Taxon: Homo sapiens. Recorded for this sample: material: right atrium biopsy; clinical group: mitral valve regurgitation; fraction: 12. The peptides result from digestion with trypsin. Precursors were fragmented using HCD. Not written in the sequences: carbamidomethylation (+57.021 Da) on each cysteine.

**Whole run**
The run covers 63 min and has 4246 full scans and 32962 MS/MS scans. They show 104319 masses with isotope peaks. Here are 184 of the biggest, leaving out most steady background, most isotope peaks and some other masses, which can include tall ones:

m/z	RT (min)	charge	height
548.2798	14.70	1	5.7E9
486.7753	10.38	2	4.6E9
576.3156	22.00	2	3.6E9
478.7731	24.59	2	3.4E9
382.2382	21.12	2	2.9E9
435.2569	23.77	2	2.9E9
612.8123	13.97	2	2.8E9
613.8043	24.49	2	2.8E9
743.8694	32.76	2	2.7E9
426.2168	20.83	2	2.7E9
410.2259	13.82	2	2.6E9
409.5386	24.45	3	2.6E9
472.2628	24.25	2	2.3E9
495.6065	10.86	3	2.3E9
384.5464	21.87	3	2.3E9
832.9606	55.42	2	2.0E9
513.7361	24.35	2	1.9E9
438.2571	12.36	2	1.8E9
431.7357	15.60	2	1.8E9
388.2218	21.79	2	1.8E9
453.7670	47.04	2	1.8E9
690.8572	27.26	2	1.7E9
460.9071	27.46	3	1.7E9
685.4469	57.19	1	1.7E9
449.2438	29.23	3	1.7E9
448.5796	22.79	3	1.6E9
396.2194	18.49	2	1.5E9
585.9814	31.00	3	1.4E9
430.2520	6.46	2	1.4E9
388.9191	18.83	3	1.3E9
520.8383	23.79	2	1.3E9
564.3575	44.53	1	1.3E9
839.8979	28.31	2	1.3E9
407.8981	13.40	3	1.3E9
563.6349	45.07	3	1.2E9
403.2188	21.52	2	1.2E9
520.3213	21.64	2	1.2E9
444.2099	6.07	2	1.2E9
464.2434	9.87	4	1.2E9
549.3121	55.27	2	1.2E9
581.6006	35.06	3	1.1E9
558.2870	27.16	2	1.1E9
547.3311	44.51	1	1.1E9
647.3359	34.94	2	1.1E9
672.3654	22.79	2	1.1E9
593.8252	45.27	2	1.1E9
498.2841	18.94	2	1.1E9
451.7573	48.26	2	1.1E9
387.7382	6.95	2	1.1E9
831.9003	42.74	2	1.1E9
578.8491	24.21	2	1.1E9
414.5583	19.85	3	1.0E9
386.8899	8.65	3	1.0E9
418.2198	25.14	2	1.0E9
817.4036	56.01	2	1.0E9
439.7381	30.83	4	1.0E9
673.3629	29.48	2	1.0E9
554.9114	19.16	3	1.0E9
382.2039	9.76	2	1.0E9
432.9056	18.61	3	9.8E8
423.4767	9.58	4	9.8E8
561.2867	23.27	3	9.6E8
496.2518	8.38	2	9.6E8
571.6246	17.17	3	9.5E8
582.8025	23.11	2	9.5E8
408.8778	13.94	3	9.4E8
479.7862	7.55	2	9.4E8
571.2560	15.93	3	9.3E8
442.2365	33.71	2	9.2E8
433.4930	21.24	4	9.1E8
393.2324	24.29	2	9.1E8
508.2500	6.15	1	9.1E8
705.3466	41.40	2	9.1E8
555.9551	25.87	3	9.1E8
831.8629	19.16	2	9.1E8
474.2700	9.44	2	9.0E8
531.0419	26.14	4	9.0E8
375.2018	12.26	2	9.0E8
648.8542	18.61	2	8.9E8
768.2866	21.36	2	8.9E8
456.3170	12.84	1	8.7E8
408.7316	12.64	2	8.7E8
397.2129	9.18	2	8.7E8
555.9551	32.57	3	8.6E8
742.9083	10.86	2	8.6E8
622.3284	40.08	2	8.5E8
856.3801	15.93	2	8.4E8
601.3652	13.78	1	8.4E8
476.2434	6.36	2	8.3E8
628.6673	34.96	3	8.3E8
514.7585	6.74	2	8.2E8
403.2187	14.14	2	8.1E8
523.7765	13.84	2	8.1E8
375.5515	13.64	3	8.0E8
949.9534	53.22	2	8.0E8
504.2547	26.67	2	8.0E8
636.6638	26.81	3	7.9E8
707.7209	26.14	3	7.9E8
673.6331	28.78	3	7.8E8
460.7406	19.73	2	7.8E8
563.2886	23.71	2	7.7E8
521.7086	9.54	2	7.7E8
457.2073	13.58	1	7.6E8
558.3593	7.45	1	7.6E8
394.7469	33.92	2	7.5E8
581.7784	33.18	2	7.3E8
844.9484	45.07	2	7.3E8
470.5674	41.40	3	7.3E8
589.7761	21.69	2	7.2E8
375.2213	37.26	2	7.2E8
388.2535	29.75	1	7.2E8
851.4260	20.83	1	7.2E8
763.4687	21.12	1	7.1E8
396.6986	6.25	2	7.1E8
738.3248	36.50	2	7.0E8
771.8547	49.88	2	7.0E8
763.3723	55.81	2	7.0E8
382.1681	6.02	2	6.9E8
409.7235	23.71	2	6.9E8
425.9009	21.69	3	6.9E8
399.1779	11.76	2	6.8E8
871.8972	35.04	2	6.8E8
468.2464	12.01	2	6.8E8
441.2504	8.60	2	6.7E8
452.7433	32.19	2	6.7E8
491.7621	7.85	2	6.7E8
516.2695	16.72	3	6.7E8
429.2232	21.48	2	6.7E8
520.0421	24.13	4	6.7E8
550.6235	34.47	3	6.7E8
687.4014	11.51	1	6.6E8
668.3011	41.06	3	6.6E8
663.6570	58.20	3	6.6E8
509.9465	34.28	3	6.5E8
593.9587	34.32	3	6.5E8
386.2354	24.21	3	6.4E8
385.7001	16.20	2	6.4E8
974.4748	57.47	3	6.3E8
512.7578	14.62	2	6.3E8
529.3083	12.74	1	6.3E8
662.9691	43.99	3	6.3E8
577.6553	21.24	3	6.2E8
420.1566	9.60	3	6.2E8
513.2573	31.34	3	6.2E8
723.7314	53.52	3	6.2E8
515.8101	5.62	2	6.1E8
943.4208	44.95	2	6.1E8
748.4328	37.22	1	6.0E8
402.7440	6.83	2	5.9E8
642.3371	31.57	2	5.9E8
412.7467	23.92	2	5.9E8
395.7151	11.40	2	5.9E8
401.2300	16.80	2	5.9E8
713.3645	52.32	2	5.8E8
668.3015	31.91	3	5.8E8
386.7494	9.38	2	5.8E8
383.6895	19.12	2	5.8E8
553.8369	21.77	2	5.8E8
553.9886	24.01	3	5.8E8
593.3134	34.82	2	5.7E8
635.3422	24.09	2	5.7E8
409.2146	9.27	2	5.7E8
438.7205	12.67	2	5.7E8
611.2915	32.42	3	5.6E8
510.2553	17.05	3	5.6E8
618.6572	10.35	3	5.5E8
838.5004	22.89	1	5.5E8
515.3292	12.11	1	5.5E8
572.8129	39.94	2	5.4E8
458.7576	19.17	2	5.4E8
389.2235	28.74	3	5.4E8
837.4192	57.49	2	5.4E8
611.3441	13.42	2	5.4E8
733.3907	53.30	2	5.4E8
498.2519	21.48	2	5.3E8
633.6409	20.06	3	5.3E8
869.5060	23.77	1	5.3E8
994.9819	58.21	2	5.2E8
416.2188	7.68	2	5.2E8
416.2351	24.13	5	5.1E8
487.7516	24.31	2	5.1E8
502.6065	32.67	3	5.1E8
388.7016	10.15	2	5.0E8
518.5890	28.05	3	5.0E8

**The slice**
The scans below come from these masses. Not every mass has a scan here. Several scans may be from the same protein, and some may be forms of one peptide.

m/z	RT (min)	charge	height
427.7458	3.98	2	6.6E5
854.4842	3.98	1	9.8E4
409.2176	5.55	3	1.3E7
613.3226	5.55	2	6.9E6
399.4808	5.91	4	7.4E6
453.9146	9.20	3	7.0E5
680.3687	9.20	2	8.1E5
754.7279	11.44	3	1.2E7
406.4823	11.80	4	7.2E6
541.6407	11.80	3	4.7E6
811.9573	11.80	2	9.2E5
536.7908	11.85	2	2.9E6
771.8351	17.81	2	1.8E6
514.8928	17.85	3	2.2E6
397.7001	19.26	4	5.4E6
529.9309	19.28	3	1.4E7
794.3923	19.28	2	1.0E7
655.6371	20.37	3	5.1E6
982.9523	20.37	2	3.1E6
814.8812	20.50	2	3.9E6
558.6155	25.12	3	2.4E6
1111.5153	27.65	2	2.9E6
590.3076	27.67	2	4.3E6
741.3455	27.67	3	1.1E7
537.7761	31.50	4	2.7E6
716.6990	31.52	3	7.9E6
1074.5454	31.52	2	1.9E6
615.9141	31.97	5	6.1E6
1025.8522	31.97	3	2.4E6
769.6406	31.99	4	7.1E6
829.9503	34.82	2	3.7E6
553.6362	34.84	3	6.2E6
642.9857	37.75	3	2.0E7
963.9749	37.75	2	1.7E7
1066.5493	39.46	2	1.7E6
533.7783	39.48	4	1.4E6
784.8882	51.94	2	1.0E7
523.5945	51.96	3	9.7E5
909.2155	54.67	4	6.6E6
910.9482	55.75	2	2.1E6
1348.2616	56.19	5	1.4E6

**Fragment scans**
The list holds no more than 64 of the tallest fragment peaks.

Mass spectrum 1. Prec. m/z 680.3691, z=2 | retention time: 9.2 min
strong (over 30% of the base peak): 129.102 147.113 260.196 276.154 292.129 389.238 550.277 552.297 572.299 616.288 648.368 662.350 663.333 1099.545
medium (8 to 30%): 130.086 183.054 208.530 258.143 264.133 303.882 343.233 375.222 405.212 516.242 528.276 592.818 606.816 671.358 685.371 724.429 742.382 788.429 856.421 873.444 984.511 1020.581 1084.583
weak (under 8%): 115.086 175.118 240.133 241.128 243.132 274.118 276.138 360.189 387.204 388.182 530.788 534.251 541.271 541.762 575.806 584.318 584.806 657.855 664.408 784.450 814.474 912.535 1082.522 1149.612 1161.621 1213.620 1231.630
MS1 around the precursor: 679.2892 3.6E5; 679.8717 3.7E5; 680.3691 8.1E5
First choice: KM(+15.99)GDKVLPAQEK (very high, 99%)
Peak labels: y1-H2O = 129.10, y1-NH3 = 130.09, y1 = 147.11, y2-H2O = 258.14, b2 = 276.14, y2 = 276.15, y5 = 572.30, parent-CH4SO++ = 648.37, parent-H2O++ = 671.36, b7-CH4SO = 724.43, y7 = 784.45, b7 = 788.43, y8 = 912.54, b10-CH4SO = 1020.58, b10 = 1084.58, b11 = 1213.62, y11 = 1231.63

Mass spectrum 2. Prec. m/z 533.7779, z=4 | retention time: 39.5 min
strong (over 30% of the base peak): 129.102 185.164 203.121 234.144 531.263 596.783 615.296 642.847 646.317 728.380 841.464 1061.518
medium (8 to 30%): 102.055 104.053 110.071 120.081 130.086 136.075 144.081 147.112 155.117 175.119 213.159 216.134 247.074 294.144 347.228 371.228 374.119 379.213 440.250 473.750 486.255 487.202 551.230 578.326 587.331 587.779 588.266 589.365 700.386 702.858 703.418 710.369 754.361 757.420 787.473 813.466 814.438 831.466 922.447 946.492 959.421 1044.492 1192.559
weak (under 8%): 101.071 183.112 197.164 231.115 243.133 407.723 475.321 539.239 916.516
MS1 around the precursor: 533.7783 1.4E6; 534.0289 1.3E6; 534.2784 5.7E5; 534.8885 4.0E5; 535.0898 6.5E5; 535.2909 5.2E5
First choice: KLEDEILVMDDQNNKLSK (very high, 99%)
Peak labels: immonium Q = 101.07, immonium E = 102.06, immonium M = 104.05, y1-H2O = 129.10, y1-NH3 = 130.09, y1 = 147.11, int(LV-CO) = 185.16, int(VM-CO) = 203.12, int(LV) = 213.16, y2-H2O = 216.13, int(VM) = 231.12, y2 = 234.14, int(LE) = 243.13, int(MD) = 247.07, y3 = 347.23, b3 = 371.23, int(EDE) = 374.12, y7-NH3++ = 407.72, y8++ = 473.75, y4 = 475.32, b4 = 486.26, int(LEDE) = 487.20, y9++ = 531.26, y10-H2O++ = 587.78, y10-NH3++ = 588.27, y5 = 589.37, y10++ = 596.78, b5 = 615.30, y11++ = 646.32, a6 = 700.39, y12++ = 702.86, b6-H2O = 710.37, b6 = 728.38, a7 = 813.47, y7-NH3 = 814.44, y7 = 831.47, b7 = 841.46, y8 = 946.49, y9-NH3 = 1044.49, y9 = 1061.52, y10 = 1192.56

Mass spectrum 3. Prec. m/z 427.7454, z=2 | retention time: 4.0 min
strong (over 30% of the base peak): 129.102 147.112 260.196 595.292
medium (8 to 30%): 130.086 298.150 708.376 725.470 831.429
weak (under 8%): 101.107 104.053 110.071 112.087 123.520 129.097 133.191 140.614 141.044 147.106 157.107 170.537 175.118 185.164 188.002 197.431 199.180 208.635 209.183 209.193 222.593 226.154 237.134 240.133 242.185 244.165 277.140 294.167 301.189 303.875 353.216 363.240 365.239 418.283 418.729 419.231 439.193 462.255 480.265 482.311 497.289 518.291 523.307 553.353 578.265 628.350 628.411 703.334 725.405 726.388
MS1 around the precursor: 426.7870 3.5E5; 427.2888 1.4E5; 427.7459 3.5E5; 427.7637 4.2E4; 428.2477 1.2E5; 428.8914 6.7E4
First choice: RHVSDLK (very high, 99%)
Peak labels: immonium K = 101.11, immonium H = 110.07, immonium R-NH3 = 112.09, y1-H2O = 129.10, y1-NH3 = 130.09, y1 = 147.11, int(HV) = 237.13, y2-H2O = 242.19, y2 = 260.20, b2-NH3 = 277.14, b2 = 294.17, b5++ = 298.15, a3 = 365.24, parent-NH3++ = 419.23, int(HVSD) = 439.19, y4 = 462.26, b4 = 480.27, b5-NH3 = 578.27, b5 = 595.29, b6 = 708.38

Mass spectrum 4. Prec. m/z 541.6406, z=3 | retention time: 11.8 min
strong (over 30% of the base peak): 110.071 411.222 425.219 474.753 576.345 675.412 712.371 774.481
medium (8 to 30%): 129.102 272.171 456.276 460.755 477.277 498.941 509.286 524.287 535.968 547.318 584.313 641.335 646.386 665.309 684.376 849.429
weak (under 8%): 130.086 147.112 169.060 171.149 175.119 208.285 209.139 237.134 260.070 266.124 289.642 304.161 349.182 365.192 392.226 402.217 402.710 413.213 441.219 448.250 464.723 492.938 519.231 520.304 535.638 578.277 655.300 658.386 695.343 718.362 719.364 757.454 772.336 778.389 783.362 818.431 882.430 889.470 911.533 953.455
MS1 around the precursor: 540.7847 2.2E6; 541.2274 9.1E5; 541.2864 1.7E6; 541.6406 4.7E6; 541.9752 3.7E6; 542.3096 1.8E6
First choice: RLAQDGAHVVVSSRK (very high, 99%)
Peak labels: immonium H = 110.07, y1-H2O = 129.10, y1-NH3 = 130.09, y1 = 147.11, int(HV-CO) = 209.14, int(HV) = 237.13, int(GAH) = 266.12, int(GAHV) = 365.19, b8++ = 425.22, y8++ = 456.28, b9++ = 474.75, y4 = 477.28, y10++ = 520.30, b10++ = 524.29, parent-H2O+++ = 535.64, parent-NH3+++ = 535.97, y5 = 576.35, b5 = 584.31, b6 = 641.34, y6-NH3 = 658.39, y6 = 675.41, a7 = 684.38, b7-NH3 = 695.34, b7 = 712.37, y7-NH3 = 757.45, y7 = 774.48, b8 = 849.43, y8 = 911.53

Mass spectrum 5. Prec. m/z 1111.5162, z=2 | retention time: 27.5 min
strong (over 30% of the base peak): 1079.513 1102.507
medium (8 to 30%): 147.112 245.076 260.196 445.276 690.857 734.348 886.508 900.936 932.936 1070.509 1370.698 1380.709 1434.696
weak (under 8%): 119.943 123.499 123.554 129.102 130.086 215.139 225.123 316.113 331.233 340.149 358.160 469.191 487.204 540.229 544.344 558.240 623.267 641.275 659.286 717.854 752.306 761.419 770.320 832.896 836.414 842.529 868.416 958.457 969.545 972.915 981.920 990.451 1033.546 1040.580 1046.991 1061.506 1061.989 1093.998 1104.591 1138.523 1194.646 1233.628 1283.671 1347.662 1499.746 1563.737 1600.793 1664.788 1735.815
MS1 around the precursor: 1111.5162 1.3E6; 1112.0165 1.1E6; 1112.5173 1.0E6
First choice: ELDEATESNEAM(+15.99)GREVNALK (very high, 99%)
Peak labels: y1-H2O = 129.10, y1-NH3 = 130.09, y1 = 147.11, a2 = 215.14, b2-H2O = 225.12, int(DE) = 245.08, y2 = 260.20, int(DEA) = 316.11, y3 = 331.23, b3-H2O = 340.15, b3 = 358.16, y4 = 445.28, b4-H2O = 469.19, b4 = 487.20, b5-H2O = 540.23, y5 = 544.34, b5 = 558.24, b6-H2O = 641.28, b6 = 659.29, y13++ = 717.85, b7-H2O = 770.32, y15++ = 832.90, y16-CH4SO++ = 836.41, y16++ = 868.42, y8 = 886.51, y17-CH4SO++ = 900.94, y17++ = 932.94, y18-CH4SO++ = 958.46, y9-CH4SO = 969.55, b18-H2O++ = 972.92, b18++ = 981.92, y18++ = 990.45, y9 = 1033.55, y10-CH4SO = 1040.58, y19++ = 1046.99, parent-CH4SO++ = 1079.51, parent-H2O++ = 1102.51, y11 = 1233.63, y12-CH4SO = 1283.67, y12 = 1347.66, y13-CH4SO = 1370.70, y13 = 1434.70, y14-CH4SO = 1499.75, y14 = 1563.74, y15-CH4SO = 1600.79, y15 = 1664.79, y16 = 1735.82

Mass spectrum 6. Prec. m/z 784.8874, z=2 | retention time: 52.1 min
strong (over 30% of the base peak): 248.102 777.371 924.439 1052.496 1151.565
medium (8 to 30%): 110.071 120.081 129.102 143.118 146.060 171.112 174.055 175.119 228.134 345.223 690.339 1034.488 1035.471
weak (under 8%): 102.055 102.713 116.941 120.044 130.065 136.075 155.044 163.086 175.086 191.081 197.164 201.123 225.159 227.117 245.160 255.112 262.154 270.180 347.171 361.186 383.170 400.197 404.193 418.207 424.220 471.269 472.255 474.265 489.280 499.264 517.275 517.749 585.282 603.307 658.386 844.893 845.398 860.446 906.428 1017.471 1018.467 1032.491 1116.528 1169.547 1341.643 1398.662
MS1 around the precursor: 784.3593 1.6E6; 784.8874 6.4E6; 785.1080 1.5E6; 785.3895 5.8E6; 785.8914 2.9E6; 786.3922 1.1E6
First choice: GLGW(+3.99)VQFSSEEGLR (high, 90%)
Peak labels: immonium E = 102.06, immonium F = 120.08, a2 = 143.12, b2 = 171.11, y1 = 175.12, b3 = 228.13, int(GW(+3.99)) = 248.10, y3 = 345.22, int(GW(+3.99)V) = 347.17, int(LGW(+3.99)) = 361.19, b4-H2O = 400.20, b4 = 418.21, y4 = 474.27, a5 = 489.28, b5-H2O = 499.26, b5 = 517.28, y9-H2O++ = 517.75, y5 = 603.31, y6 = 690.34, y7 = 777.37, y8-H2O = 906.43, y8 = 924.44, y9-H2O = 1034.49, y9-NH3 = 1035.47, y9 = 1052.50, y10 = 1151.57, y11 = 1341.64, y12 = 1398.66

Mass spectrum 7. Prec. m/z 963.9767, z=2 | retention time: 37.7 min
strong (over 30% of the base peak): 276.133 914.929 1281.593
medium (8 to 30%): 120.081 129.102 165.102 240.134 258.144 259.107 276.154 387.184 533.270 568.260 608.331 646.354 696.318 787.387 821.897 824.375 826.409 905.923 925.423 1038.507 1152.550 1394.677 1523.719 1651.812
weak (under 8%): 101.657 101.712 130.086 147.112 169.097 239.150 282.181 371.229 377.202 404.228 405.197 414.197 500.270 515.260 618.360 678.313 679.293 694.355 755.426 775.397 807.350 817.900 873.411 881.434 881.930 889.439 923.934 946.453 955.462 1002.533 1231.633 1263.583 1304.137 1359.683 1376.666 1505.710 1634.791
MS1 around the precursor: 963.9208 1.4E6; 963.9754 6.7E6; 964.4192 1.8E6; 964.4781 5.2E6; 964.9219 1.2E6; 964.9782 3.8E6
First choice: FQKEIENLTQQYEEK (very high, 99%)
Peak labels: immonium F = 120.08, y1-H2O = 129.10, y1-NH3 = 130.09, y1 = 147.11, y2-H2O = 258.14, b2-NH3 = 259.11, b2 = 276.13, y2 = 276.15, int(KEI) = 371.23, y3-H2O = 387.18, b3 = 404.23, y3 = 405.20, int(KEIE) = 500.27, b4-H2O = 515.26, b4 = 533.27, y4 = 568.26, a5 = 618.36, b5 = 646.35, y5-H2O = 678.31, y5-NH3 = 679.29, y5 = 696.32, b6 = 775.40, y6-NH3 = 807.35, y6 = 824.38, y14-H2O++ = 881.43, y14-H2O++ isotope = 881.93, b7 = 889.44, y7 = 925.42, parent-NH3++ = 955.46, y8 = 1038.51, y9 = 1152.55, b10 = 1231.63, y10-H2O = 1263.58, y10 = 1281.59, b11 = 1359.68, y11-H2O = 1376.67, y11 = 1394.68, y12 = 1523.72

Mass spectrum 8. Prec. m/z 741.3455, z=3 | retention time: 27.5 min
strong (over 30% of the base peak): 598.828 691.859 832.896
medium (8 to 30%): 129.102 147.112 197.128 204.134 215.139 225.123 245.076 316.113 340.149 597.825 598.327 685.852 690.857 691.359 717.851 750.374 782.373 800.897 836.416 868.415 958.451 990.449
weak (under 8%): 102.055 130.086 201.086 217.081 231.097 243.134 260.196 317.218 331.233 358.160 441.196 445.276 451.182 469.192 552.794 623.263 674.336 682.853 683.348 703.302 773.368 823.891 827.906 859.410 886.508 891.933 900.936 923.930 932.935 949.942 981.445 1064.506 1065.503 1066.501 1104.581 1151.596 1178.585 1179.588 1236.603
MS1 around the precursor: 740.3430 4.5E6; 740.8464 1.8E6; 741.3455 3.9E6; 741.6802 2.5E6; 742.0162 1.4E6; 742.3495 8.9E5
The same neutral mass as scan 5, in a different charge state and at about the same time. Shared peaks include that scan's y3, y4, y8, y13++, y15++, y16++, y17++ and y18++.
First choice: ELDEATESNEAM(+15.99)GREVNALK (very high, 99%)
Peak labels: a1 = 102.06, y1-H2O = 129.10, y1-NH3 = 130.09, y1 = 147.11, a2 = 215.14, b2-H2O = 225.12, b2 = 243.13, y2 = 260.20, int(DEA) = 316.11, y3 = 331.23, b3-H2O = 340.15, b3 = 358.16, y4 = 445.28, b4-H2O = 469.19, y10++ = 552.79, y12++ = 674.34, y13-CH4SO++ = 685.85, y13++ = 717.85, y14-CH4SO++ = 750.37, y14-H2O++ = 773.37, y14++ = 782.37, y15-CH4SO++ = 800.90, y15-H2O++ = 823.89, y15++ = 832.90, y16-CH4SO++ = 836.42, y16-H2O++ = 859.41, y16++ = 868.42, y8 = 886.51, y17-CH4SO++ = 900.94, y17-H2O++ = 923.93, y17++ = 932.94, y18-CH4SO++ = 958.45, y18-H2O++ = 981.45, y18++ = 990.45, y10 = 1104.58

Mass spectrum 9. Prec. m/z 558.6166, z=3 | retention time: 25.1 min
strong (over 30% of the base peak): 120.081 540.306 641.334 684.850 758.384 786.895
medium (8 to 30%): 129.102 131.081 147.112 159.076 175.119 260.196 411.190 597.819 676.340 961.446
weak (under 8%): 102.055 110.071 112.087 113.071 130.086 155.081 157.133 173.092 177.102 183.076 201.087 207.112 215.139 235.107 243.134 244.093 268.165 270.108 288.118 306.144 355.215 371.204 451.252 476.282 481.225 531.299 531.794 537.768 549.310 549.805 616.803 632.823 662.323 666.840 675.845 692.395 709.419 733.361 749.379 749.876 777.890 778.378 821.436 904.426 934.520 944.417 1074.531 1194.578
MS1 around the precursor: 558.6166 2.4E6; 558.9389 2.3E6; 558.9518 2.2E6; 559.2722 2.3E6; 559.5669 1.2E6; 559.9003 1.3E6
First choice: TGFSSDQIEQLHRR (very high, 99%)
Peak labels: immonium E = 102.06, immonium H = 110.07, immonium R-NH3 = 112.09, immonium F = 120.08, a2 = 131.08, b2 = 159.08, y1 = 175.12, int(FS-CO) = 207.11, int(IE-CO) = 215.14, int(FS) = 235.11, int(IE) = 243.13, int(DQ) = 244.09, b3 = 306.14, y5++ = 355.22, y3-NH3 = 451.25, y7++ = 476.28, y8-H2O++ = 531.30, y8-NH3++ = 531.79, y8++ = 540.31, y9++ = 597.82, y10-NH3++ = 632.82, y10++ = 641.33, y11-H2O++ = 675.85, y11-NH3++ = 676.34, y11++ = 684.85, y5-NH3 = 692.40, y5 = 709.42, y12-H2O++ = 749.38, y12-NH3++ = 749.88, y12++ = 758.38, y13-H2O++ = 777.89, y13-NH3++ = 778.38, y13++ = 786.90, y6-NH3 = 821.44, y7-NH3 = 934.52

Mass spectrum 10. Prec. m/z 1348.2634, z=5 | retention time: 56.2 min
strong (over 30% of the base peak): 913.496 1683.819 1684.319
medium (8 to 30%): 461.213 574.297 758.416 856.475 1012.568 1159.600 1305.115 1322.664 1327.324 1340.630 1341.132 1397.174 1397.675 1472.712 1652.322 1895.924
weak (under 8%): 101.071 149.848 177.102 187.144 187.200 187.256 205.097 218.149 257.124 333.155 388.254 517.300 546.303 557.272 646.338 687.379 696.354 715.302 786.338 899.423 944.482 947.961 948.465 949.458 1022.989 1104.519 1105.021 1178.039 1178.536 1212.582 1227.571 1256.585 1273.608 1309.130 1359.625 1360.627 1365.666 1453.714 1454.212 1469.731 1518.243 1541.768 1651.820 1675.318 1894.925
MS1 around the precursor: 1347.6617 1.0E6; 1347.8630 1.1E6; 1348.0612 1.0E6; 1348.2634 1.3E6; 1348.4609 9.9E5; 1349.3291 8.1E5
First choice: no confident match

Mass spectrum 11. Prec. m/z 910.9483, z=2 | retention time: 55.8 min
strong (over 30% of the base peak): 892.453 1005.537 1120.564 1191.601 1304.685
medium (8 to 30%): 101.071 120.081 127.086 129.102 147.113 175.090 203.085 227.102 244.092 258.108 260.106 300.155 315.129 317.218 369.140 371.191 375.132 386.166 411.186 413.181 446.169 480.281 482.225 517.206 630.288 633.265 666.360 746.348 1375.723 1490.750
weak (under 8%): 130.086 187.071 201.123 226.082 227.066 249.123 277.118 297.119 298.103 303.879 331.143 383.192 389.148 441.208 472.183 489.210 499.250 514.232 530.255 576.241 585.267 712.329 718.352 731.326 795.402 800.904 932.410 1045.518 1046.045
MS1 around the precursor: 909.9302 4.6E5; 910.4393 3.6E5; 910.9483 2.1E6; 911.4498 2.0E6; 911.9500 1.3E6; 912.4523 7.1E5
First choice: AMQDALADLPEWYGIK (very high, 99%)
Peak labels: immonium Q = 101.07, y1-H2O = 129.10, y1-NH3 = 130.09, y1 = 147.11, a2 = 175.09, int(DA) = 187.07, b2 = 203.09, int(PE) = 227.10, int(QD) = 244.09, int(MQ) = 260.11, int(DAL) = 300.16, int(QDA) = 315.13, y3 = 317.22, b3 = 331.14, int(DALA) = 371.19, int(MQD) = 375.13, int(PEW) = 413.18, b4 = 446.17, y4 = 480.28, a5 = 489.21, b5 = 517.21, int(PEWY) = 576.24, b6 = 630.29, int(PEWYG) = 633.27, y5 = 666.36, int(PEWYGI) = 746.35, y6 = 795.40, y14-H2O++ = 800.90, y7 = 892.45, y8 = 1005.54, y9 = 1120.56, y10 = 1191.60, y11 = 1304.69, y12 = 1375.72, y13 = 1490.75

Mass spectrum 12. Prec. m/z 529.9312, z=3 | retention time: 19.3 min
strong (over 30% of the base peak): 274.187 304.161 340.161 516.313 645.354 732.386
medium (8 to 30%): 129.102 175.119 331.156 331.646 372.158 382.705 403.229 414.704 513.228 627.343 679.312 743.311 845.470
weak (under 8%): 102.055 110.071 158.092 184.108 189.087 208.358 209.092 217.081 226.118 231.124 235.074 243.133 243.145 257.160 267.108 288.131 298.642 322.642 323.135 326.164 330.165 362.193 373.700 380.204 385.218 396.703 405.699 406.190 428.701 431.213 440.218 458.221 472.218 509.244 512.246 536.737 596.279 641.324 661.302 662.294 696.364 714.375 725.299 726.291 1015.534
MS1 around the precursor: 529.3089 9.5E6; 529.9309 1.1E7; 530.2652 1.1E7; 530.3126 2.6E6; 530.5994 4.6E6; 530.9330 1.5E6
First choice: NKHESM(+15.99)ISELEVR (very high, 99%)
Peak labels: immonium E = 102.06, immonium H = 110.07, y1-NH3 = 158.09, y1 = 175.12, int(ES-CO) = 189.09, int(ES) = 217.08, b2-NH3 = 226.12, int(SM(+15.99)) = 235.07, int(EL) = 243.13, b2 = 243.15, y2-NH3 = 257.16, int(HE) = 267.11, y2 = 274.19, b5++ = 298.64, int(ISE) = 330.17, b3-H2O = 362.19, b6++ = 372.16, b3 = 380.20, y3-H2O = 385.22, y3 = 403.23, b7++ = 428.70, b8++ = 472.22, b4 = 509.24, y4 = 516.31, b9++ = 536.74, b5 = 596.28, y5-H2O = 627.34, y5 = 645.35, b6-CH4SO = 679.31, y6-H2O = 714.38, b6-H2O = 725.30, b6-NH3 = 726.29, y6 = 732.39, b6 = 743.31, y7 = 845.47, y9-CH4SO = 1015.53

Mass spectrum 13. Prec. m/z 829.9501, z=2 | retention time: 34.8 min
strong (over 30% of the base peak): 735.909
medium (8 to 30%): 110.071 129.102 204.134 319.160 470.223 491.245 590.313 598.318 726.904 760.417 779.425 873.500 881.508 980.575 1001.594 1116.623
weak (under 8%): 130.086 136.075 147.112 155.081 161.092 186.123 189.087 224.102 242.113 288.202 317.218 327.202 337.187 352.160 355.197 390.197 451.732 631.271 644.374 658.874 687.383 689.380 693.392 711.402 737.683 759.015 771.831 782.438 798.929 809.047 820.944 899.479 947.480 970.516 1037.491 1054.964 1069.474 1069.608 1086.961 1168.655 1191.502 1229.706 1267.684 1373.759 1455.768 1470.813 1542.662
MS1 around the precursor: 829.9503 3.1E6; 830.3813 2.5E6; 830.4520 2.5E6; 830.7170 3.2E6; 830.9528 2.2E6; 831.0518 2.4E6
First choice: TSPGSLDKIAVVTADGK (very high, 99%)
Peak labels: y1-H2O = 129.10, y1-NH3 = 130.09, y1 = 147.11, int(PG) = 155.08, a2 = 161.09, y2-H2O = 186.12, b2 = 189.09, y2 = 204.13, int(SPG-H2O) = 224.10, int(SPG) = 242.11, y3 = 319.16, int(PGSL) = 355.20, y4 = 390.20, int(PGSLD) = 470.22, y5 = 491.25, y6 = 590.31, int(PGSLDK) = 598.32, y13++ = 658.87, y14++ = 687.38, y7 = 689.38, y15-H2O++ = 726.90, y15++ = 735.91, y8 = 760.42, y16++ = 779.43, parent-H2O++ = 820.94, y9 = 873.50, b9 = 899.48, b10 = 970.52, y10 = 1001.59, y11 = 1116.62, b12 = 1168.66, y12 = 1229.71, y14 = 1373.76, b15 = 1455.77, y15 = 1470.81

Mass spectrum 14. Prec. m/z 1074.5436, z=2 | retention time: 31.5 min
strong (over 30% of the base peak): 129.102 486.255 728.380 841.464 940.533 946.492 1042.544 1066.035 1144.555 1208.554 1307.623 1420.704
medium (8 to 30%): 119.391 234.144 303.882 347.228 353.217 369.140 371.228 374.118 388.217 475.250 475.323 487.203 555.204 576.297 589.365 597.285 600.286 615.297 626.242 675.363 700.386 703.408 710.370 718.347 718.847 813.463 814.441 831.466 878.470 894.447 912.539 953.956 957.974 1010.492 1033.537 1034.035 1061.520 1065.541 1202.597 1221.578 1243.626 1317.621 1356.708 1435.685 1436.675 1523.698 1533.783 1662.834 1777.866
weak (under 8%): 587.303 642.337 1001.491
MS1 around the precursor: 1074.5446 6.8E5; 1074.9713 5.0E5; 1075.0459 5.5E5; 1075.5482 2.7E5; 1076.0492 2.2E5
Relative to scan 2, the neutral mass is about 15.99 Da heavier. The peaks in common include that scan's b7, y2, y3, y4, y5, y7, y8 and y9. Moved by the same mass: that scan's y10 to 1208.55.
First choice: KLEDEILVM(+15.99)DDQNNKLSK (very high, 99%)
Peak labels: y1-H2O = 129.10, y2 = 234.14, y3 = 347.23, b3-H2O = 353.22, b3 = 371.23, int(EDE) = 374.12, y4 = 475.32, b4 = 486.26, int(LEDE) = 487.20, a5 = 587.30, y5 = 589.37, b5-H2O = 597.29, b5 = 615.30, a6 = 700.39, y6 = 703.41, b6-H2O = 710.37, b6 = 728.38, y7-H2O = 813.46, y7-NH3 = 814.44, y7 = 831.47, b7 = 841.46, a8 = 912.54, b8 = 940.53, y8 = 946.49, y16++ = 953.96, b16++ = 957.97, b17++ = 1001.49, y17++ = 1010.49, parent-CH4SO++ = 1042.54, y9 = 1061.52, parent-H2O++ = 1065.54, parent-NH3++ = 1066.04, y10-CH4SO = 1144.56, b10 = 1202.60, y10 = 1208.55, y11-CH4SO = 1243.63, y11 = 1307.62, b11 = 1317.62, y12-CH4SO = 1356.71, y12 = 1420.70, y13 = 1533.78, y14 = 1662.83, y15 = 1777.87

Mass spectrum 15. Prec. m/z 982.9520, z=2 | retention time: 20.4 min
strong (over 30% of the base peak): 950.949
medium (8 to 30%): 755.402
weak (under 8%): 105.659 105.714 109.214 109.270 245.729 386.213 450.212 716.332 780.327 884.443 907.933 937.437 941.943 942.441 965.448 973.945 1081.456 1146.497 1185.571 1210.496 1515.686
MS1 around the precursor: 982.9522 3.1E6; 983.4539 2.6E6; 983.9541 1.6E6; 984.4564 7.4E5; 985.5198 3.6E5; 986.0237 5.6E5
First choice: LQRELDEATESNEAM(+15.99)GR (high, 90%)
Peak labels: y4-CH4SO = 386.21, y4 = 450.21, y7-CH4SO = 716.33, b6 = 755.40, y7 = 780.33, b7 = 884.44, parent-CH4SO++ = 950.95, parent-H2O++ = 973.95, y10 = 1081.46, y11-CH4SO = 1146.50, b10 = 1185.57, y11 = 1210.50, b13 = 1515.69

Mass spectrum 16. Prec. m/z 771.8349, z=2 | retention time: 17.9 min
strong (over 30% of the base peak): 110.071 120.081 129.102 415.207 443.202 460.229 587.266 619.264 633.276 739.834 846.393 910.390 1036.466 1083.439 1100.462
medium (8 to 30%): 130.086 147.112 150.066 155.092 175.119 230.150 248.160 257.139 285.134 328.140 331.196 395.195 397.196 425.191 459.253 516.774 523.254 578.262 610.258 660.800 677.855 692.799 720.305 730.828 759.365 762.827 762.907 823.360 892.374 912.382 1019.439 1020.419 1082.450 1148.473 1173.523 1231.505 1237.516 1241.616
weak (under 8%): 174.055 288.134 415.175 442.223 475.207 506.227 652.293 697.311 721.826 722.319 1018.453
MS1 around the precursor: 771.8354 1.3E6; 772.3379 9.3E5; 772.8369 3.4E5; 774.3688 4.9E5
First choice: GTFHW(+3.99)SGNEQM(+15.99)TK (high, 90%)
Peak labels: immonium H = 110.07, immonium F = 120.08, y1-H2O = 129.10, y1-NH3 = 130.09, y1 = 147.11, y2-H2O = 230.15, y2 = 248.16, int(FH-CO) = 257.14, int(FH) = 285.13, b3-H2O = 288.13, int(HW(+3.99)) = 328.14, y3-CH4SO = 331.20, y3 = 395.20, a4 = 415.21, b4-H2O = 425.19, b4 = 443.20, y4-CH4SO = 459.25, int(FHW(+3.99)) = 475.21, y4-NH3 = 506.23, y4 = 523.25, y10-CH4SO++ = 587.27, y10-H2O++ = 610.26, y10++ = 619.26, b5 = 633.28, y5 = 652.29, y11-CH4SO++ = 660.80, y11++ = 692.80, b6 = 720.31, parent-CH4SO++ = 739.83, y7-CH4SO = 759.37, parent-H2O++ = 762.83, y7 = 823.36, y8-CH4SO = 846.39, y8-H2O = 892.37, y8 = 910.39, b9 = 1020.42, y9-CH4SO = 1036.47, y9-H2O = 1082.45, y9-NH3 = 1083.44, y9 = 1100.46, b10 = 1148.47, y10-CH4SO = 1173.52, b11-CH4SO = 1231.51, y10 = 1237.52

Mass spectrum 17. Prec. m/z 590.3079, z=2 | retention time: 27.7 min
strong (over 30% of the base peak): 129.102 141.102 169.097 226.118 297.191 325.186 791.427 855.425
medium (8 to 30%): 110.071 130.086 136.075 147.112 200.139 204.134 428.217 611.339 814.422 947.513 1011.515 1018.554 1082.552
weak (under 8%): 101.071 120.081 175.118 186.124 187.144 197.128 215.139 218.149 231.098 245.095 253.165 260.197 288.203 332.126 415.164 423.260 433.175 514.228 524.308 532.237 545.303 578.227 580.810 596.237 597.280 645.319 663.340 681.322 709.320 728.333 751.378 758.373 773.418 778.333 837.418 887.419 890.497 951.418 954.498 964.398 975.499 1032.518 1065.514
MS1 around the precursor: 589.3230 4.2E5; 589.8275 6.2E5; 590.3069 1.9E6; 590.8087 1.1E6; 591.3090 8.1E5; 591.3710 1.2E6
First choice: PAGVPM(+15.99)STYLK (very high, 99%)
Peak labels: y1-H2O = 129.10, y1-NH3 = 130.09, immonium Y = 136.08, a2 = 141.10, y1 = 147.11, b2 = 169.10, int(VP) = 197.13, b3 = 226.12, int(PM(+15.99)) = 245.10, y2 = 260.20, a4 = 297.19, b4 = 325.19, int(PM(+15.99)S) = 332.13, y3 = 423.26, y7++ = 428.22, int(PM(+15.99)ST) = 433.18, y4 = 524.31, int(PM(+15.99)STY) = 596.24, y5 = 611.34, int(PM(+15.99)STYL) = 709.32, y6 = 758.37, y7-CH4SO = 791.43, y7-H2O = 837.42, y7 = 855.43, y8-CH4SO = 890.50, y9-CH4SO = 947.51, y8 = 954.50, y9 = 1011.52, y10-CH4SO = 1018.55, y10 = 1082.55

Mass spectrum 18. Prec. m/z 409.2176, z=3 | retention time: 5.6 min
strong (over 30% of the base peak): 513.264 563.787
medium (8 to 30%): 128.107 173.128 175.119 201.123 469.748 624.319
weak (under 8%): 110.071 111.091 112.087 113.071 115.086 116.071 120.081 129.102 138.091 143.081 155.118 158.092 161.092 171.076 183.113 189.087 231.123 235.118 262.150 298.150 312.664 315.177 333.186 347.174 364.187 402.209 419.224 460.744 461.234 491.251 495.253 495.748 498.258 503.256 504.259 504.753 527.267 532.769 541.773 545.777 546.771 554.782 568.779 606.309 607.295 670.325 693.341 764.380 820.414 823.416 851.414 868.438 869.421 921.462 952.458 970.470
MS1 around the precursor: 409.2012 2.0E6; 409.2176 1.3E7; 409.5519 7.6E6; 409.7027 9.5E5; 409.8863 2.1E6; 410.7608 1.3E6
First choice: VTSTGRPGHASR (very high, 99%)
Peak labels: immonium H = 110.07, immonium R-NH3 = 112.09, y1-NH3 = 158.09, int(TS-CO) = 161.09, int(TS-H2O) = 171.08, a2 = 173.13, y1 = 175.12, b2-H2O = 183.11, int(TS) = 189.09, b2 = 201.12, y2 = 262.15, y6++ = 312.66, y3-H2O = 315.18, y3 = 333.19, int(STGR) = 402.21, y8++ = 419.22, y9-H2O++ = 460.74, y9-NH3++ = 461.23, y9++ = 469.75, y10-H2O++ = 504.26, y10-NH3++ = 504.75, y10++ = 513.26, y5 = 527.27, y11-H2O++ = 554.78, y11++ = 563.79, y6-H2O = 606.31, y6-NH3 = 607.30, y6 = 624.32, y8-NH3 = 820.41, y9-NH3 = 921.46

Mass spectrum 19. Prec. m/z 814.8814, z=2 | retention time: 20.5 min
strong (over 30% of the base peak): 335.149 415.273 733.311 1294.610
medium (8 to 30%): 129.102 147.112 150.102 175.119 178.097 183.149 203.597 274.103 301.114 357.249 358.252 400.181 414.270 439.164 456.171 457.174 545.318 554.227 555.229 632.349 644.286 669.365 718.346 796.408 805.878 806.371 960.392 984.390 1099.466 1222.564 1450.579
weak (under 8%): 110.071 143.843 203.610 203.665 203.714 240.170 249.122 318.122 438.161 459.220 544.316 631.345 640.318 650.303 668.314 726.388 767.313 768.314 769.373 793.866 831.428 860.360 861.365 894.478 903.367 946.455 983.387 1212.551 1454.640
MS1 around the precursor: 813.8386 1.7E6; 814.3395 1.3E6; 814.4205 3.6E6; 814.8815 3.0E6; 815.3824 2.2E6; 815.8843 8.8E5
First choice: (+42.01)-SGGGVIRGPAGNNDCR (high, 90%)
Peak labels: y1 = 175.12, b4 = 301.11, y2-NH3 = 318.12, y2 = 335.15, b5 = 400.18, b7 = 669.37, b8 = 726.39, parent-H2O++ = 805.88, parent-NH3++ = 806.37, b10 = 894.48, y8 = 903.37, y9 = 960.39, y10-NH3 = 1099.47, y11-NH3 = 1212.55, b14 = 1294.61, b15 = 1454.64

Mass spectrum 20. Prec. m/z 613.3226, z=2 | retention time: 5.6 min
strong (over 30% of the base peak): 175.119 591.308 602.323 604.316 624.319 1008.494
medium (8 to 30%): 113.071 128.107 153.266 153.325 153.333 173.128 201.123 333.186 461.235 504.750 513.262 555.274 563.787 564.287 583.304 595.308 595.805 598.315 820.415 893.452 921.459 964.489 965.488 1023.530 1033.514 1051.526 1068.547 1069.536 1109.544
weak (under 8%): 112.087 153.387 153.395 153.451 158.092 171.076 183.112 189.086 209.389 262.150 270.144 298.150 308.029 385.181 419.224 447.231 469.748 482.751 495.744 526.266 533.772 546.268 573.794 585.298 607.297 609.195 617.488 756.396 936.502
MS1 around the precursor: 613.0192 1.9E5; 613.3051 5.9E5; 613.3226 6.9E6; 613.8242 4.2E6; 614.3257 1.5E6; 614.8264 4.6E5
The same neutral mass as scan 18, at another charge and at about the same time. Recurring here: scan 18's y1, y2, y3, y6, y8++, y9++, y10++ and y11++.
First choice: VTSTGRPGHASR (very high, 99%)
Peak labels: immonium R-NH3 = 112.09, y1-NH3 = 158.09, int(TS-H2O) = 171.08, a2 = 173.13, y1 = 175.12, b2-H2O = 183.11, int(TS) = 189.09, b2 = 201.12, y2 = 262.15, b3-H2O = 270.14, y3 = 333.19, y8++ = 419.22, b9++ = 447.23, y9-NH3++ = 461.24, y9++ = 469.75, b10++ = 482.75, y10-NH3++ = 504.75, y10++ = 513.26, b11++ = 526.27, y11-NH3++ = 555.27, y11++ = 563.79, y11++ isotope = 564.29, b6-NH3 = 585.30, b6 = 602.32, parent-H2O++ = 604.32, y6-NH3 = 607.30, y6 = 624.32, b8 = 756.40, y8-NH3 = 820.42, b9 = 893.45, y9-NH3 = 921.46, a10 = 936.50, b10 = 964.49, y10-NH3 = 1008.49, a11 = 1023.53, b11-H2O = 1033.51, b11 = 1051.53, y11-NH3 = 1109.54

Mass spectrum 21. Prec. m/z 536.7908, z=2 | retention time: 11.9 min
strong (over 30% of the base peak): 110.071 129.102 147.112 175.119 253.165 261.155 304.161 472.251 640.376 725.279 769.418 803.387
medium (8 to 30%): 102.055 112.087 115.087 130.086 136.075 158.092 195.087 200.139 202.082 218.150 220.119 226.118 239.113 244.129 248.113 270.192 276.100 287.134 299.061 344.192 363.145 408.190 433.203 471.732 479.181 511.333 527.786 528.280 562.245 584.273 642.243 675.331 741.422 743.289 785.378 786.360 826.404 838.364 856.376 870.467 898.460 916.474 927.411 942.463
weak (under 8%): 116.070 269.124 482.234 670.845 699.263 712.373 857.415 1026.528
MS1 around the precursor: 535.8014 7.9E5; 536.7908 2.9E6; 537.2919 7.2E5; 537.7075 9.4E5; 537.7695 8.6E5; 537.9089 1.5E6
First choice: LRQLEEER (very high, 99%)
Peak labels: immonium E = 102.06, immonium R-NH3 = 112.09, y1-NH3 = 158.09, y1 = 175.12, b2-NH3 = 253.17, b2 = 270.19, y2-NH3 = 287.13, y2 = 304.16, y3 = 433.20, y7-NH3++ = 471.73, b4 = 511.33, parent-H2O++ = 527.79, parent-NH3++ = 528.28, y4 = 562.25, b5 = 640.38, y5 = 675.33, a6 = 741.42, b6 = 769.42, y6-H2O = 785.38, y6-NH3 = 786.36, y6 = 803.39, a7 = 870.47, b7 = 898.46, y7-NH3 = 942.46

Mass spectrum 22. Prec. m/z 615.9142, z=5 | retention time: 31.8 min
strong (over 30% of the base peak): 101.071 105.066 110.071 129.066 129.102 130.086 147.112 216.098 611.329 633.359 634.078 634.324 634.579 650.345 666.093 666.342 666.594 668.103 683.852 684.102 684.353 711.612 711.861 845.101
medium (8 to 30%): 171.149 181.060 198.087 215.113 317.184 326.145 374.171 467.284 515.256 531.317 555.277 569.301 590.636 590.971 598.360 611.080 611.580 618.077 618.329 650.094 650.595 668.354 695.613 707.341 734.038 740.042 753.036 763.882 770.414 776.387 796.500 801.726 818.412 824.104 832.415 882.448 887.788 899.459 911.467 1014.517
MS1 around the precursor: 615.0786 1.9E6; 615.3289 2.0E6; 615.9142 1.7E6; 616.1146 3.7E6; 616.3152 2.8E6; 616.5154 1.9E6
First choice: GASQAGAPQGRVPEARPNSM(+15.99)VVEHPEFLK (high, 90%)
Peak labels: a2 = 101.07, immonium H = 110.07, b2 = 129.07, y1-H2O = 129.10, y1-NH3 = 130.09, y1 = 147.11, b3-H2O = 198.09, b3 = 216.10, y5++ = 317.18, b4-H2O = 326.15, int(PEF) = 374.17, y15+++ = 590.64, y15+++ isotope = 590.97, y5 = 633.36, y6 = 770.41, y22+++ = 845.10, y24+++ = 887.79, y7 = 899.46, y25+++ = 911.47

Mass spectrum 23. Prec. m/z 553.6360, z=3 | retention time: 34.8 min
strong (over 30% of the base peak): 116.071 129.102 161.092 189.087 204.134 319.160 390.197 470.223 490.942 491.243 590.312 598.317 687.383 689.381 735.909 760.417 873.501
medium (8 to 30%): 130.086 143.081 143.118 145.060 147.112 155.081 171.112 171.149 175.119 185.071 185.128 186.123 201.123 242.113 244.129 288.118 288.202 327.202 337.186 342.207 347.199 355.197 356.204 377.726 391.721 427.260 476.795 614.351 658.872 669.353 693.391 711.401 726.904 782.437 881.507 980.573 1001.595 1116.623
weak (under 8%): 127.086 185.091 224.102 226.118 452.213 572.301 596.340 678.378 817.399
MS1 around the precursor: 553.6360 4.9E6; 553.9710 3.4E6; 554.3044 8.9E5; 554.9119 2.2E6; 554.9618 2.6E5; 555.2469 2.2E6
Same neutral mass as scan 13, at another charge and at about the same time. Recurring here: that scan's y7, y8, y9, y10, y11, y13++, y14++ and y15++.
First choice: TSPGSLDKIAVVTADGK (very high, 99%)
Peak labels: int(PG-CO) = 127.09, y1-H2O = 129.10, y1-NH3 = 130.09, int(AV-CO) = 143.12, int(GS) = 145.06, y1 = 147.11, int(PG) = 155.08, a2 = 161.09, int(AV) = 171.11, int(SP) = 185.09, int(IA) = 185.13, y2-H2O = 186.12, b2 = 189.09, int(SL) = 201.12, y2 = 204.13, int(SPG-H2O) = 224.10, int(SPG) = 242.11, int(DK) = 244.13, int(TAD) = 288.12, y3 = 319.16, int(PGSL) = 355.20, y4 = 390.20, int(PGSLD) = 470.22, y15+++ = 490.94, y5 = 491.24, y6-H2O = 572.30, y6 = 590.31, int(PGSLDK) = 598.32, y13++ = 658.87, y14-H2O++ = 678.38, y14++ = 687.38, y7 = 689.38, y15-H2O++ = 726.90, y15++ = 735.91, y8 = 760.42, y9 = 873.50, y10 = 1001.60, y11 = 1116.62

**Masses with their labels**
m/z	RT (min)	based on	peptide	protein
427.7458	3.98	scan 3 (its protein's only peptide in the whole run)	RHVSDLK	GNPAT (rests on one peptide)
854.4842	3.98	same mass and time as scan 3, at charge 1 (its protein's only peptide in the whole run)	RHVSDLK	GNPAT (rests on one peptide)
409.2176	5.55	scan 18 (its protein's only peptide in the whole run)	VTSTGRPGHASR	ACY1 (rests on one peptide)
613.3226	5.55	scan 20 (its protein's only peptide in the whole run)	VTSTGRPGHASR	ACY1 (rests on one peptide)
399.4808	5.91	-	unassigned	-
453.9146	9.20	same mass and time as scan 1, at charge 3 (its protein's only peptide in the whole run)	KM(+15.99)GDKVLPAQEK	LMOD1 (rests on one peptide)
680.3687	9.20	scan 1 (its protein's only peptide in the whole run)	KM(+15.99)GDKVLPAQEK	LMOD1 (rests on one peptide)
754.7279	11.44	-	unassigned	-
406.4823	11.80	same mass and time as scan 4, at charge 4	RLAQDGAHVVVSSRK	DHRS4
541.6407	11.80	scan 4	RLAQDGAHVVVSSRK	DHRS4
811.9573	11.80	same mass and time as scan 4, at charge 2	RLAQDGAHVVVSSRK	DHRS4
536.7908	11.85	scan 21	LRQLEEER	MYH11
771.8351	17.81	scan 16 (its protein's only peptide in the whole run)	GTFHW(+3.99)SGNEQM(+15.99)TK	MAT2B (rests on one peptide)
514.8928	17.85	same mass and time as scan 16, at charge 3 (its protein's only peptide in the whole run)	GTFHW(+3.99)SGNEQM(+15.99)TK	MAT2B (rests on one peptide)
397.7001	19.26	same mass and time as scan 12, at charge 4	NKHESM(+15.99)ISELEVR	MYH11
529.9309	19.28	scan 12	NKHESM(+15.99)ISELEVR	MYH11
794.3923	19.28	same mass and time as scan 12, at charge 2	NKHESM(+15.99)ISELEVR	MYH11
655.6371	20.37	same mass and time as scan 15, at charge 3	LQRELDEATESNEAM(+15.99)GR	MYH11
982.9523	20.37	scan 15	LQRELDEATESNEAM(+15.99)GR	MYH11
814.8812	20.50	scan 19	(+42.01)-SGGGVIRGPAGNNDCR	SRSF1
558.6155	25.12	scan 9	TGFSSDQIEQLHRR	TESC
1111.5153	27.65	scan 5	ELDEATESNEAM(+15.99)GREVNALK	MYH11
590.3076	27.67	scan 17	PAGVPM(+15.99)STYLK	UQCC6
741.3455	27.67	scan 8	ELDEATESNEAM(+15.99)GREVNALK	MYH11
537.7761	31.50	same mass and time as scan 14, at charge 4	KLEDEILVM(+15.99)DDQNNKLSK	MYH11
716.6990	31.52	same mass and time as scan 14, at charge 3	KLEDEILVM(+15.99)DDQNNKLSK	MYH11
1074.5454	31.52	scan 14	KLEDEILVM(+15.99)DDQNNKLSK	MYH11
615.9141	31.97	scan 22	GASQAGAPQGRVPEARPNSM(+15.99)VVEHPEFLK	GSN
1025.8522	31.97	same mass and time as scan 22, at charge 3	GASQAGAPQGRVPEARPNSM(+15.99)VVEHPEFLK	GSN
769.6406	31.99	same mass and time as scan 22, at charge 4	GASQAGAPQGRVPEARPNSM(+15.99)VVEHPEFLK	GSN
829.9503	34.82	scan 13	TSPGSLDKIAVVTADGK	MRRF
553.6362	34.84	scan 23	TSPGSLDKIAVVTADGK	MRRF
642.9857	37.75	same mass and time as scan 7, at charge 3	FQKEIENLTQQYEEK	MYH11
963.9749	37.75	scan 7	FQKEIENLTQQYEEK	MYH11
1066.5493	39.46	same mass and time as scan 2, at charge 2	KLEDEILVMDDQNNKLSK	MYH11
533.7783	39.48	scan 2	KLEDEILVMDDQNNKLSK	MYH11
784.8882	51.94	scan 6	GLGW(+3.99)VQFSSEEGLR	SLIRP
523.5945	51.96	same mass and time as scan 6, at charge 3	GLGW(+3.99)VQFSSEEGLR	SLIRP
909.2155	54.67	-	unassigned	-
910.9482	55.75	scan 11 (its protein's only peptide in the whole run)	AMQDALADLPEWYGIK	LARS2 (rests on one peptide)
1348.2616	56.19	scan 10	unassigned	-

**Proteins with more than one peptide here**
- Scans 2, 5, 7, 8, 12, 14, 15 and 21: 6 peptides of Myosin-11 (MYH11, P35749). These scans cover residues 982-999, 1030-1042, 1338-1345, 1397-1411 and 1903-1925 of its 1972 residues.